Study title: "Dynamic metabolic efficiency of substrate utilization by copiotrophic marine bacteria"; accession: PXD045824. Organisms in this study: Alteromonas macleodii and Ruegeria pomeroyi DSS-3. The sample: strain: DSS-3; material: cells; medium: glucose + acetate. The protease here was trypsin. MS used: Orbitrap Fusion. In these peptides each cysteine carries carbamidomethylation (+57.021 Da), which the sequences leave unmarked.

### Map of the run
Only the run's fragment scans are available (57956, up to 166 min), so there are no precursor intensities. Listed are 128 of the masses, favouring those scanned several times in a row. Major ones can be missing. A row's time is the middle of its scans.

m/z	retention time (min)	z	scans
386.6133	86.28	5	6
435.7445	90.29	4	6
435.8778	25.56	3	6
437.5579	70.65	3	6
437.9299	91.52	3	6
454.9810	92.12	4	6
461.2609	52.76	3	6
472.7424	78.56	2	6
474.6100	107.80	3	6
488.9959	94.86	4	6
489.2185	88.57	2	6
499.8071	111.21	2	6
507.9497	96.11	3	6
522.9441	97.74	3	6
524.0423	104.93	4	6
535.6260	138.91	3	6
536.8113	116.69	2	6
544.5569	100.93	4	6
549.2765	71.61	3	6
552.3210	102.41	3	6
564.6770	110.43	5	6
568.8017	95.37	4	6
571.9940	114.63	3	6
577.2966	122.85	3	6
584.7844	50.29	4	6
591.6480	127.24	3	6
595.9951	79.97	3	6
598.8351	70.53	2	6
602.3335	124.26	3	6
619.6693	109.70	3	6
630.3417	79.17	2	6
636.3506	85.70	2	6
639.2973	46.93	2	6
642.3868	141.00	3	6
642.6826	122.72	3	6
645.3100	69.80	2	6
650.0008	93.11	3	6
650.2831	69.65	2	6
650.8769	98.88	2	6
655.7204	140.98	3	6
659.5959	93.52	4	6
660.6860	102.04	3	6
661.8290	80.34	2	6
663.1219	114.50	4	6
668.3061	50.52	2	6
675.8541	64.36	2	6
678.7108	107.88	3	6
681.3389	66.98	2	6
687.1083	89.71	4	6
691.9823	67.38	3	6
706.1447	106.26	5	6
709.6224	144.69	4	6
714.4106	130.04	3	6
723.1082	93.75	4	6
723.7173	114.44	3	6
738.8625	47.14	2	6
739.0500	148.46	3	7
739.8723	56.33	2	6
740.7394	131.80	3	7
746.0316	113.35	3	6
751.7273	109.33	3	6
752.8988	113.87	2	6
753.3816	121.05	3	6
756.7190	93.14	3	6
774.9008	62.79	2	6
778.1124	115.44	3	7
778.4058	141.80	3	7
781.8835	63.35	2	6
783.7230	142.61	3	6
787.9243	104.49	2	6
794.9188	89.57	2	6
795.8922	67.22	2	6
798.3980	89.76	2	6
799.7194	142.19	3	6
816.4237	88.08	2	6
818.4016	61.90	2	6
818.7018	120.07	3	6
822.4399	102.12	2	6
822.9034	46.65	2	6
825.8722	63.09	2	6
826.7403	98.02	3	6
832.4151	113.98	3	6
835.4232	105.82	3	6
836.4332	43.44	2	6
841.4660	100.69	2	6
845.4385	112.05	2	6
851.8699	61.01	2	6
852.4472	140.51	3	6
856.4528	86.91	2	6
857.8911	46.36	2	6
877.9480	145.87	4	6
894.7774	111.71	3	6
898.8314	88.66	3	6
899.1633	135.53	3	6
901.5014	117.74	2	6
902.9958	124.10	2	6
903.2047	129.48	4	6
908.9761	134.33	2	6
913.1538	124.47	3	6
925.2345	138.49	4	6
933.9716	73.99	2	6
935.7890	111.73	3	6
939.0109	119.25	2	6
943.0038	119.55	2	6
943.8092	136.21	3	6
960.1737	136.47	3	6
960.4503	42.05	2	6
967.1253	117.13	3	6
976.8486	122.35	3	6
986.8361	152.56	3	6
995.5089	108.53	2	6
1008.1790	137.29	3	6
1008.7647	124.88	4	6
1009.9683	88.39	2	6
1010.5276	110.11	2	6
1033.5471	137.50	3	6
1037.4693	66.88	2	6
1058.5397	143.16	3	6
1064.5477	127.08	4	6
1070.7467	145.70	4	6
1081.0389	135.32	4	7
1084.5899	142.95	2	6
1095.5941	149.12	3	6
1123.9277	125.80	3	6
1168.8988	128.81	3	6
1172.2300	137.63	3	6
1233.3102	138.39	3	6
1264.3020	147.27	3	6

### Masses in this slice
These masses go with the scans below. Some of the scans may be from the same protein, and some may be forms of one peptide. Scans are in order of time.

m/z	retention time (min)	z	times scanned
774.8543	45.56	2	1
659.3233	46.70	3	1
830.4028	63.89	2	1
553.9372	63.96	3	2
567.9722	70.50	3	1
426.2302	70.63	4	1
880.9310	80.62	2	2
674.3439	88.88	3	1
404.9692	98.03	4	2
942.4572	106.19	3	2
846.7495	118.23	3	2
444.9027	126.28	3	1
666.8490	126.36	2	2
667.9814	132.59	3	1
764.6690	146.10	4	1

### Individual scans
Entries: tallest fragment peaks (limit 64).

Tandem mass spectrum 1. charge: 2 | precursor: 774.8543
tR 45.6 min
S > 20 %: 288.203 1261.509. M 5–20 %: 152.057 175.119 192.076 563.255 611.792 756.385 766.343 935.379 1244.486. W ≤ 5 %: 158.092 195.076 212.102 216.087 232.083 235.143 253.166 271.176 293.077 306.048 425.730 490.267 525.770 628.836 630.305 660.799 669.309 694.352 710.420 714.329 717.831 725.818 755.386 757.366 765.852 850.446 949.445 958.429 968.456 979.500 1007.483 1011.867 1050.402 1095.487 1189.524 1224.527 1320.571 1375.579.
Fragment annotation: 288.203 y2, 1261.509 b10, 175.119 y1, 766.343 parent-NH3++, 611.792 y9++, 1244.486 b10-NH3, 563.255 int. DRYQ, 271.176 y2-NH3, 765.852 parent-H2O++, 425.730 y6++, 669.309 y10++, 158.092 y1-NH3, 694.352 y5, 717.831 y11++, 850.446 y6, 1320.571 y10-NH3, 195.076 b2-NH3, 660.799 y10-NH3++, 212.102 b2
Proposed peptides: {"NPDQEDRYQDLR": "99%"}
Protein: AAA+ ATPase domain-containing protein (SPOA0124, Q5LLA2)

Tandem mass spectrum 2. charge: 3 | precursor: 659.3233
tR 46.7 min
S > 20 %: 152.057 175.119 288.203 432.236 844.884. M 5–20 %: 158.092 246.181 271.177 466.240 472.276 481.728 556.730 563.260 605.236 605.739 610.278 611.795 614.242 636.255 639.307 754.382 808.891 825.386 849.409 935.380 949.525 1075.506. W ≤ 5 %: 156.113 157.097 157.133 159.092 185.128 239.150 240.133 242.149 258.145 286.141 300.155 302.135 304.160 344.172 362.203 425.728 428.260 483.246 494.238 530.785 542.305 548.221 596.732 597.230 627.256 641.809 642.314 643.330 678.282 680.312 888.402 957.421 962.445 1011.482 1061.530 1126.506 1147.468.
Compared with scan 1, this peptide measures about 427.25 Da heavier. The peaks in common include scan 1's y1, y2, y6++ and y9++.
Fragment annotation: 288.203 y2, 844.884 b14++, 175.119 y1, 754.382 b7, 611.795 y9++, 563.260 int. DRYQ, 271.177 y2-NH3, 158.092 y1-NH3, 483.246 y7++, 157.133 a2, 1126.506 b10, 542.305 b5, 185.128 b2, 1011.482 b9, 425.728 y6++, 642.314 b11++ isotope, 428.260 b4, 641.809 b11++
Proposed peptides: {"LASRNPDQEDRYQDLR": "99%"}
Protein: AAA+ ATPase domain-containing protein (SPOA0124, Q5LLA2)
Probably mixed in: VGEAHWGGYSQK [z=2] - 157.097 b2, 286.141 b3, 362.203 y3, 494.238 b5, 639.307 y6, 680.312 b6, 825.386 y7, 957.421 b9, 962.445 y8

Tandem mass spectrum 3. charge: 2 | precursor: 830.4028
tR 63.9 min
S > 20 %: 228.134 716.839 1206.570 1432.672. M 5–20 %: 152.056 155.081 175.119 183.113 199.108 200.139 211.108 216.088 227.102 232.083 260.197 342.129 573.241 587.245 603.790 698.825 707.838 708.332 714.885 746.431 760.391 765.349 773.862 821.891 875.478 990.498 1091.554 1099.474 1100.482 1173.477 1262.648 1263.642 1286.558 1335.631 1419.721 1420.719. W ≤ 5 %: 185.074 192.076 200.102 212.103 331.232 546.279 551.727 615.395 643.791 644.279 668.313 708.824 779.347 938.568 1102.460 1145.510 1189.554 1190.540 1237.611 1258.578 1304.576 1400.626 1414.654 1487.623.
Fragment annotation: 716.839 y12++, 1432.672 y12, 228.134 b2, 1206.570 y10, 342.129 int. PED, 1091.554 y9, 227.102 int. PE, 199.108 int. PE-CO, 875.478 y7, 773.862 y13++, 708.332 y12-NH3++, 990.498 y8, 746.431 y6, 1335.631 y11, 821.891 parent-NH3++, 200.139 a2, 211.108 b2-NH3, 260.197 y2, 765.349 y13-NH3++, 603.790 y10++, 707.838 y12-H2O++, 1189.554 y10-NH3, 1400.626 b12, 668.313 y11++, 546.279 y9++, 212.103 int. NP, 331.232 y3, 615.395 y5, 200.102 int. QA, 1414.654 y12-H2O
Proposed peptides: {"LNPEDTDEMRQAIK": "99%"}
Protein: AAA+ ATPase domain-containing protein (SPOA0124, Q5LLA2)

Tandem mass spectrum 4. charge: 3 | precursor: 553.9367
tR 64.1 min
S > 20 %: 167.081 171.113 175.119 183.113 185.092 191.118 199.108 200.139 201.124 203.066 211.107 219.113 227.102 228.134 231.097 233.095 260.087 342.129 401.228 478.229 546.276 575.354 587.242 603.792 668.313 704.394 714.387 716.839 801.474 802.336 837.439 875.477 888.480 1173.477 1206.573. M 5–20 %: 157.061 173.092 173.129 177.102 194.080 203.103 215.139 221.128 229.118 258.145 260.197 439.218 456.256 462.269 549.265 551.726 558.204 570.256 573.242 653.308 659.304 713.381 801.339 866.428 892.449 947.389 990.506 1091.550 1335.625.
Same neutral mass as scan 3, at another charge and at about the same time. The peaks in common include that scan's y8, y9, y9++, y10, y10++, y11, y11++ and y12++.
Fragment annotation: 716.839 y12++, 228.134 b2, 211.107 b2-NH3, 478.229 y12+++, 546.276 y9++, 200.139 a2, 342.129 int. PED, 1206.573 y10, 668.313 y11++, 603.792 y10++, 875.477 y7, 1091.550 y9, 659.304 y11-H2O++, 260.197 y2, 990.506 y8, 558.204 int. PEDTD, 1335.625 y11
Proposed peptides: {"LNPEDTDEMRQAIK": "99%"}
Protein: AAA+ ATPase domain-containing protein (SPOA0124, Q5LLA2)
Probably mixed in: FASPEISTVR [z=2] - 175.119 y1, 219.113 b2, 462.269 y4, 575.354 y5, 704.394 y6, 888.480 y8

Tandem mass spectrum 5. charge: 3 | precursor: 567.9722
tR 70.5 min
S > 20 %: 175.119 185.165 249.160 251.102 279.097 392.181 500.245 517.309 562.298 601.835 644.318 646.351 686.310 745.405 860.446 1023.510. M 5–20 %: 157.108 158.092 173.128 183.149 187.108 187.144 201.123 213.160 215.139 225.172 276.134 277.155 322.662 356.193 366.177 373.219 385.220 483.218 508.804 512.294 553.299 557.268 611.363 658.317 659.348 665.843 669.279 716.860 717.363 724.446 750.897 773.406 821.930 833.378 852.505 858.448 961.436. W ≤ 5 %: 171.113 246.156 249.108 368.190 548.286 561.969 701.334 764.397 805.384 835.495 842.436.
Fragment annotation: 562.298 parent-NH3+++, 686.310 b6, 601.835 y10++, 175.119 y1, 500.245 b4, 611.363 y5-NH3, 724.446 y6-NH3, 373.219 y3, 659.348 y11++, 508.804 y8++, 385.220 b3, 833.378 b7, 512.294 y4-NH3, 773.406 y13++, 961.436 b8, 557.268 b5, 658.317 a6, 717.363 y12++ isotope, 716.860 y12++, 356.193 y3-NH3, 157.108 y1-H2O, 669.279 b6-NH3, 852.505 y7-NH3, 483.218 b4-NH3, 158.092 y1-NH3, 764.397 b13++, 561.969 parent-H2O+++, 805.384 a7, 368.190 b3-NH3
Proposed peptides: {"RIDDGEFQLVRPTR": "99%"}
Protein: AAA+ ATPase domain-containing protein (SPOA0124, Q5LLA2)
Probably mixed in: LYDVEGTIAR [z=2] - 246.156 y2, 277.155 b2, 392.181 b3, 517.309 y5, 646.351 y6, 860.446 y8, 1023.510 y9

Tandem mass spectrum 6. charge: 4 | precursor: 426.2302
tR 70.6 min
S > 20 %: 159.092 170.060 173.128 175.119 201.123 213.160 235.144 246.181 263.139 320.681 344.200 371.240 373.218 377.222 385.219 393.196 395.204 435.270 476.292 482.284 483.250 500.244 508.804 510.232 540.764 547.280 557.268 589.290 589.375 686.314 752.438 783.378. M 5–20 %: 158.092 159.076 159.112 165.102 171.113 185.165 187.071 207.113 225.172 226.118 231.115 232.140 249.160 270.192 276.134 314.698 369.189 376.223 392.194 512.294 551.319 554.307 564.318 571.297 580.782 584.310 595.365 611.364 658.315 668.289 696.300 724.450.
Same neutral mass as scan 5, in a different charge state and at about the same time. The peaks in common include that scan's b3, b4, b5, b6, y1, y3 and y8++.
Fragment annotation: 508.804 y8++, 175.119 y1, 435.270 y7++, 557.268 b5, 500.244 b4, 371.240 y6++, 686.314 b6, 385.219 b3, 373.218 y3, 270.192 b2, 724.450 y6-NH3, 314.698 y5++, 611.364 y5-NH3, 658.315 a6, 512.294 y4-NH3, 158.092 y1-NH3, 564.318 y9-H2O++
Proposed peptides: {"RIDDGEFQLVRPTR": "99%"}
Protein: AAA+ ATPase domain-containing protein (SPOA0124, Q5LLA2)

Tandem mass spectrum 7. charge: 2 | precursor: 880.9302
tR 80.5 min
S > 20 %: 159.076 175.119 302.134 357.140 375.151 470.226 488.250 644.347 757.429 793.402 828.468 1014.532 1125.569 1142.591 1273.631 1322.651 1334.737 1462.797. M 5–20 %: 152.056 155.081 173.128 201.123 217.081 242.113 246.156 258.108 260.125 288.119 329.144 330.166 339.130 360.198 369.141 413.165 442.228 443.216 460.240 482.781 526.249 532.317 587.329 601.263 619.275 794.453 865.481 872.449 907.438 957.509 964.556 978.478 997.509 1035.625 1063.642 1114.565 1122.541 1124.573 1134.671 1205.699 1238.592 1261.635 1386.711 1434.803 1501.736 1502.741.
Fragment annotation: 1014.532 y10, 644.347 y6, 1142.591 y11, 828.468 y8, 375.151 b4, 757.429 y7, 357.140 b4-H2O, 159.076 b2, 1125.569 y11-NH3, 175.119 y1, 470.226 b5-H2O, 957.509 y9, 330.166 int. TDL, 360.198 y3, 217.081 int. TD, 601.263 b6-H2O, 246.156 y2, 1386.711 y13, 1124.573 y11-H2O, 587.329 y5, 619.275 b6, 258.108 int. GEA, 997.509 y10-NH3, 1502.741 y14 isotope, 242.113 b3-H2O, 288.119 int. ATD, 260.125 b3, 1501.736 y14
Proposed peptides: {"SATDLMQGEALGVQNAR": "99%"}
Protein: AAA+ ATPase domain-containing protein (SPOA0124, Q5LLA2)

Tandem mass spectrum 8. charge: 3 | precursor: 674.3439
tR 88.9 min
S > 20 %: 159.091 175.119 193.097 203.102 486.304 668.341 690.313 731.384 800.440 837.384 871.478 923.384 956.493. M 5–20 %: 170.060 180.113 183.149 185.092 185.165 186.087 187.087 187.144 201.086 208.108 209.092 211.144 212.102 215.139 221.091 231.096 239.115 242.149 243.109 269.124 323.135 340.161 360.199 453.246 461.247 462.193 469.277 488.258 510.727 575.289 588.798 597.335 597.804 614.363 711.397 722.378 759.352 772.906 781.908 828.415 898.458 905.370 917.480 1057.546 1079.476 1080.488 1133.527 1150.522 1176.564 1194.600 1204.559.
Fragment annotation: 668.341 parent-H2O+++, 923.384 b8-NH3, 486.304 y4, 871.478 y7, 159.091 immonium W, 800.440 y6, 175.119 y1, 614.363 y5, 208.108 b2-H2O, 1204.559 b11-NH3, 898.458 y15++, 183.149 int. PL-CO, 212.102 int. NP, 1133.527 b10-NH3, 462.193 b8-NH3++, 209.092 b2-NH3, 187.144 int. LT-CO, 469.277 y4-NH3, 211.144 int. PL, 186.087 int. AN, 510.727 b9-NH3++, 215.139 int. LT, 759.352 b13-H2O++, 597.335 y5-NH3
Proposed peptides: {"QPEEDRANPLAWQPLTR": "90%"}
Protein: AAA+ ATPase domain-containing protein (SPOA0124, Q5LLA2)
Probably mixed in: TEPNGAIWANQFDNTANR [z=3] - 231.096 b2, 360.199 y3, 461.247 y4, 575.289 y5, 690.313 y6, 837.384 y7, 1150.522 y10

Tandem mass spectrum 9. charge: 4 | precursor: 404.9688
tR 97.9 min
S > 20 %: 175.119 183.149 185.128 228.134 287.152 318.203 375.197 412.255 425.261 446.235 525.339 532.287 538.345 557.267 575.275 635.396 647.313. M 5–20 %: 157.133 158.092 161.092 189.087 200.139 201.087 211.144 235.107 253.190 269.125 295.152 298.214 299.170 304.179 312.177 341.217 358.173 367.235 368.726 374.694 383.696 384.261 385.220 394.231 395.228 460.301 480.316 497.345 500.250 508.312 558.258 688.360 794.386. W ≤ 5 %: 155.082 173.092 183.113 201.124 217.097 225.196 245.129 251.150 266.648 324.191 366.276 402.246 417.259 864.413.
Fragment annotation: 647.313 b5, 175.119 y1, 425.261 y3, 318.203 y5++, 635.396 y5, 538.345 y4, 287.152 b2-NH3, 183.149 int. PI-CO, 532.287 b4, 312.177 y2, 304.179 b2, 211.144 int. PI, 161.092 int. ST-CO, 158.092 y1-NH3, 189.087 int. ST, 500.250 int. RLDD, 235.107 int. FS, 794.386 b6, 295.152 y2-NH3, 368.726 y6++, 385.220 int. RLD, 251.150 int. LH, 217.097 int. FS-H2O, 266.648 b4++, 417.259 b3
Proposed peptides: {"FRLDDFSTPILHR": "99%"}
Protein: AAA+ ATPase domain-containing protein (SPOA0124, Q5LLA2)
Probably mixed in: LALNIIEAAER [z=3] - 185.128 b2, 298.214 b3, 375.197 y3, 412.255 b4, 446.235 y4, 525.339 b5, 575.275 y5, 688.360 y6

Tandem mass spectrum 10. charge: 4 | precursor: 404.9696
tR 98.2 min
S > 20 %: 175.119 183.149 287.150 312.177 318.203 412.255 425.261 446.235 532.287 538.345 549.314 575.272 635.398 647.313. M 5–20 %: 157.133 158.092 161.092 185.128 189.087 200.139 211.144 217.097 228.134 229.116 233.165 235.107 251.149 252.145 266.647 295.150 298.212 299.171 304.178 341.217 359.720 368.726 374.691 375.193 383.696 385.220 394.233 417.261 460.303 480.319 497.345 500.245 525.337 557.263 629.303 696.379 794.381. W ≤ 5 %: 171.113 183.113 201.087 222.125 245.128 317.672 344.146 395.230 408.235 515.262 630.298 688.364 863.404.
The same precursor as scan 9 and at about the same time. The peaks in common include that scan's b6, y1, y2, y3, y4, y5, y5++ and y6++.
Fragment annotation: 647.313 b5, 425.261 y3, 318.203 y5++, 635.398 y5, 175.119 y1, 538.345 y4, 287.150 b2-NH3, 183.149 int. PI-CO, 532.287 b4, 312.177 y2, 304.178 b2, 211.144 int. PI, 161.092 int. ST-CO, 189.087 int. ST, 235.107 int. FS, 385.220 int. RLD, 500.245 int. RLDD, 158.092 y1-NH3, 251.149 int. LH, 368.726 y6++, 295.150 y2-NH3, 359.720 y6-H2O++, 417.261 b3, 229.116 int. LD, 266.647 b4++, 217.097 int. FS-H2O, 794.381 b6, 629.303 b5-H2O, 408.235 y3-NH3, 344.146 int. LDD, 863.404 b7-H2O, 515.262 b4-NH3
Proposed peptides: {"FRLDDFSTPILHR": "99%"}
Protein: AAA+ ATPase domain-containing protein (SPOA0124, Q5LLA2)
Probably mixed in: LALNIIEAAER [z=3] - 185.128 b2, 298.212 b3, 412.255 b4, 446.235 y4, 525.337 b5, 688.364 y6

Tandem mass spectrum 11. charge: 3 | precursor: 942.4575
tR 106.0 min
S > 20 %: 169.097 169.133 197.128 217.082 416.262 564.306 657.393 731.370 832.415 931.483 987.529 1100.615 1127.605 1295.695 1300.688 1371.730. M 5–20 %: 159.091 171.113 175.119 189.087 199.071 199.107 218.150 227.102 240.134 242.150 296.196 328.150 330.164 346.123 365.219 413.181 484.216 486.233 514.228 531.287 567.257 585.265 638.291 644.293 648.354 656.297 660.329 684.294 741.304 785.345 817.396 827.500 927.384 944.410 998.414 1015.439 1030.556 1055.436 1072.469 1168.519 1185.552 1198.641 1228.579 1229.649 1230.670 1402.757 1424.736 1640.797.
Fragment annotation: 1127.605 y10, 1295.695 y12, 931.483 y8, 832.415 y7, 169.133 int. PV-CO, 197.128 int. PV, 217.082 b2, 564.306 y10++, 731.370 y6, 416.262 y3, 169.097 int. PA, 175.119 y1, 346.123 int. SEE, 1030.556 y9, 660.329 y5, 296.196 int. PVV, 531.287 y4, 227.102 int. EP, 189.087 a2, 648.354 y12++, 1198.641 y11, 944.410 b8, 171.113 int. GI, 1055.436 b10-NH3, 242.150 int. LQ, 159.091 immonium W, 644.293 b6, 927.384 b8-NH3, 365.219 int. PAPV, 741.304 b7-NH3, 1640.797 y15, 330.164 b3, 199.071 b2-H2O, 998.414 b9-NH3, 1072.469 b10, 1185.552 b11, 1424.736 y13, 1168.519 b11-NH3, 1015.439 b9
Proposed peptides: {"SELQDANWAGISEEPAPVVTAEDIQR": "99%"}
Protein: AAA+ ATPase domain-containing protein (SPOA0124, Q5LLA2)
Probably mixed in: TPEWAAEICGIPAGTIAK [z=2] - 199.107 b2, 218.150 y2, 328.150 b3, 514.228 b4, 585.265 b5, 657.393 y7, 785.345 b7, 827.500 y9, 987.529 y10, 1100.615 y11, 1229.649 y12, 1300.688 y13, 1371.730 y14

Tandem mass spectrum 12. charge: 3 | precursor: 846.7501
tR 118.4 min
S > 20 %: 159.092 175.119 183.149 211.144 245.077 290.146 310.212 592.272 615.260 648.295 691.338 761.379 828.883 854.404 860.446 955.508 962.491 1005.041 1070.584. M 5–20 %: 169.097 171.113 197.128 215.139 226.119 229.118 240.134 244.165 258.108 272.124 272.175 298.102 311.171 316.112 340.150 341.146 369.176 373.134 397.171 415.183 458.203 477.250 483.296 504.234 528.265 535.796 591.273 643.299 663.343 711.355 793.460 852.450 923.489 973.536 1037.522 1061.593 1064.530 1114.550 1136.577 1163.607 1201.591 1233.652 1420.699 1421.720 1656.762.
Fragment annotation: 1070.584 y10, 648.295 y6, 592.272 int. PPGPQD, 761.379 y7, 290.146 y2, 175.119 y1, 962.491 y18++, 211.144 int. PL, 245.077 int. DE, 860.446 y8, 183.149 int. PL-CO, 615.260 b5, 310.212 int. PLV, 1233.652 y11, 373.134 int. DEQ, 591.273 y5, 340.150 b3-H2O, 258.108 int. EQ, 341.146 int. PQD, 973.536 y9, 171.113 int. LG, 226.119 int. QP, 215.139 a2, 229.118 int. LD, 535.796 y10++
Proposed peptides: {"ELDEQPPGPQDVYPLVLGSVDDR": "99%"}
Protein: AAA+ ATPase domain-containing protein (SPOA0124, Q5LLA2)

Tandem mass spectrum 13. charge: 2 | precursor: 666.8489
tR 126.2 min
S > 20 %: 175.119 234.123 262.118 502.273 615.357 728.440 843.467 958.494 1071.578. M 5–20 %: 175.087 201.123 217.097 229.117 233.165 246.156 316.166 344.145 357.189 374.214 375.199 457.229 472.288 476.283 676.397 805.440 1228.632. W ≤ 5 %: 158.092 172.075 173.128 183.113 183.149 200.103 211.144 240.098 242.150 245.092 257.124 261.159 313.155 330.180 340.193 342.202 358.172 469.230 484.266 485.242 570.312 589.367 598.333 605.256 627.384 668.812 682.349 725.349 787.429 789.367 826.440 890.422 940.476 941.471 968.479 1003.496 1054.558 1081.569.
Fragment annotation: 234.123 a2, 958.494 y8, 1071.578 y9, 262.118 b2, 728.440 y6, 843.467 y7, 615.357 y5, 502.273 y4, 175.119 y1, 375.199 b3, 374.214 y3, 344.145 int. IDD, 246.156 y2, 357.189 b3-H2O, 233.165 int. FI-CO, 941.471 b8-H2O, 257.124 int. QQ, 358.172 b3-NH3, 485.242 y4-NH3, 158.092 y1-NH3, 940.476 y8-H2O, 245.092 b2-NH3, 200.103 int. QA, 1054.558 y9-NH3, 605.256 b5, 598.333 y5-NH3, 484.266 y4-H2O, 242.150 int. LQ, 261.159 int. FI, 826.440 y7-NH3
Proposed peptides: {"NFIDDLLQQAR": "99%"}
Protein: AAA+ ATPase domain-containing protein (SPOA0124, Q5LLA2)
Probably mixed in: DLLDIKPLGKPVPIEEVESITSIR [z=4] - 229.117 b2, 342.202 b3, 457.229 b4, 476.283 y4, 570.312 b5, 589.367 y5, 676.397 y6, 805.440 y7

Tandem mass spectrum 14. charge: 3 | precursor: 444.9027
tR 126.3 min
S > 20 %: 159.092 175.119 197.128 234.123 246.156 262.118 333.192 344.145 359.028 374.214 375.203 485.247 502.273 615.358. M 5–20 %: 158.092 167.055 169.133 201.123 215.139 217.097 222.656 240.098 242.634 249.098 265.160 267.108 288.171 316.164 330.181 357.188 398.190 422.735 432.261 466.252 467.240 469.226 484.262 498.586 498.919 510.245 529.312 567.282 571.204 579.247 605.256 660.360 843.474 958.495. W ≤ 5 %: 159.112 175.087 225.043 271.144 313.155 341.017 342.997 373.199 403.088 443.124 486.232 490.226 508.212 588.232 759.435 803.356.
Same neutral mass as scan 13, at another charge and at about the same time. Shared peaks include that scan's b5, y1, y2, y3, y4, y5, y7 and y8.
Fragment annotation: 502.273 y4, 374.214 y3, 234.123 a2, 175.119 y1, 485.247 y4-NH3, 615.358 y5, 262.118 b2, 246.156 y2, 344.145 int. IDD, 375.203 b3, 158.092 y1-NH3, 605.256 b5, 357.188 b3-H2O, 484.262 y4-H2O, 958.495 y8, 843.474 y7, 588.232 b5-NH3, 490.226 b4
Proposed peptides: {"NFIDDLLQQAR": "99%"}
Protein: AAA+ ATPase domain-containing protein (SPOA0124, Q5LLA2)

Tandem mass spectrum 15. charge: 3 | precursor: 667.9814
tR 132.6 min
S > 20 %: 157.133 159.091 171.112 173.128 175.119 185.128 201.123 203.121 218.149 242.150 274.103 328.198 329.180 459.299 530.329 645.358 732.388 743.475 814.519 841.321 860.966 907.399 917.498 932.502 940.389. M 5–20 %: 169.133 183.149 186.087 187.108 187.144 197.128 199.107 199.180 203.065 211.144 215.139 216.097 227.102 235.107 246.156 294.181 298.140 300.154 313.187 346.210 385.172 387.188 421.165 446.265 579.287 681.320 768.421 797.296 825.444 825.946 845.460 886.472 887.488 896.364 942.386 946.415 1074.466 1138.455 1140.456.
Fragment annotation: -
Proposed peptides: not identified

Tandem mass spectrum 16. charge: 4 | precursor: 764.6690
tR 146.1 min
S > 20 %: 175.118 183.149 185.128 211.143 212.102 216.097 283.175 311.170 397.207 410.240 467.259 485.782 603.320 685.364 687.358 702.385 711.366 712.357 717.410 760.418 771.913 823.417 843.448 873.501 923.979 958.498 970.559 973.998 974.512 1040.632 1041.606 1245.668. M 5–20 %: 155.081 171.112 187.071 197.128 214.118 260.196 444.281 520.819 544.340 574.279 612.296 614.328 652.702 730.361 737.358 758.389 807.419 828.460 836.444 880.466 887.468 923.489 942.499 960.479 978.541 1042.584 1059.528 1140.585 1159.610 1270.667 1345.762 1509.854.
Fragment annotation: 970.559 y9, 311.170 int. PGGV, 760.418 y7, 397.207 b4-H2O, 212.102 int. PGG, 485.782 y9++, 1041.606 y10, 1245.668 y12, 410.240 int. PGGVV, 185.128 b2, 843.448 b8, 712.357 b7-H2O, 873.501 y8, 467.259 int. PGGVVG, 730.361 b7, 544.340 y5, 612.296 int. PLSEAN, 214.118 int. GGV, 942.499 b9, 1270.667 b12, 260.196 y2, 1140.585 b11-NH3
Proposed peptides: {"LAETLDSIVSQIMPGGVVGFAPLSEANVLK": "90%"}
Protein: AAA+ ATPase domain-containing protein (SPOA0124, Q5LLA2)
Probably mixed in: VAAAQAAALRPFLAGTPLADLPLLSSVSPLK [z=4] - 171.112 b2, 444.281 y4, 717.410 y7, 1040.632 y10, 1509.854 b16

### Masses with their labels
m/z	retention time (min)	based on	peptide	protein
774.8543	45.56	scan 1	NPDQEDRYQDLR	AAA+ ATPase domain-containing protein (Q5LLA2)
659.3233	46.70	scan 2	LASRNPDQEDRYQDLR	AAA+ ATPase domain-containing protein (Q5LLA2)
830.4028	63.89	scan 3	LNPEDTDEMRQAIK	AAA+ ATPase domain-containing protein (Q5LLA2)
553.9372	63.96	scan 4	LNPEDTDEMRQAIK	AAA+ ATPase domain-containing protein (Q5LLA2)
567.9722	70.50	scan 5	RIDDGEFQLVRPTR	AAA+ ATPase domain-containing protein (Q5LLA2)
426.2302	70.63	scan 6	RIDDGEFQLVRPTR	AAA+ ATPase domain-containing protein (Q5LLA2)
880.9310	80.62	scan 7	SATDLMQGEALGVQNAR	AAA+ ATPase domain-containing protein (Q5LLA2)
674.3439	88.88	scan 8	QPEEDRANPLAWQPLTR	AAA+ ATPase domain-containing protein (Q5LLA2)
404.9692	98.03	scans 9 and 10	FRLDDFSTPILHR	AAA+ ATPase domain-containing protein (Q5LLA2)
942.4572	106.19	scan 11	SELQDANWAGISEEPAPVVTAEDIQR	AAA+ ATPase domain-containing protein (Q5LLA2)
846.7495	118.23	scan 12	ELDEQPPGPQDVYPLVLGSVDDR	AAA+ ATPase domain-containing protein (Q5LLA2)
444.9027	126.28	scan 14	NFIDDLLQQAR	AAA+ ATPase domain-containing protein (Q5LLA2)
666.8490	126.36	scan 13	NFIDDLLQQAR	AAA+ ATPase domain-containing protein (Q5LLA2)
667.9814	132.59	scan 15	unassigned	-
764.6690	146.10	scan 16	LAETLDSIVSQIMPGGVVGFAPLSEANVLK	AAA+ ATPase domain-containing protein (Q5LLA2)

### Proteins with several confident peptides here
- Scans 1, 2, 3, 4, 5, 6, 7, 8, 9, 10, 11, 12, 13, 14 and 16: 11 peptides of AAA+ ATPase domain-containing protein (SPOA0124, Q5LLA2). These scans cover residues 38-50, 406-419, 536-546, 553-569, 703-725, 750-779, 887-900, 906-922 and 939-980 of its 986 residues.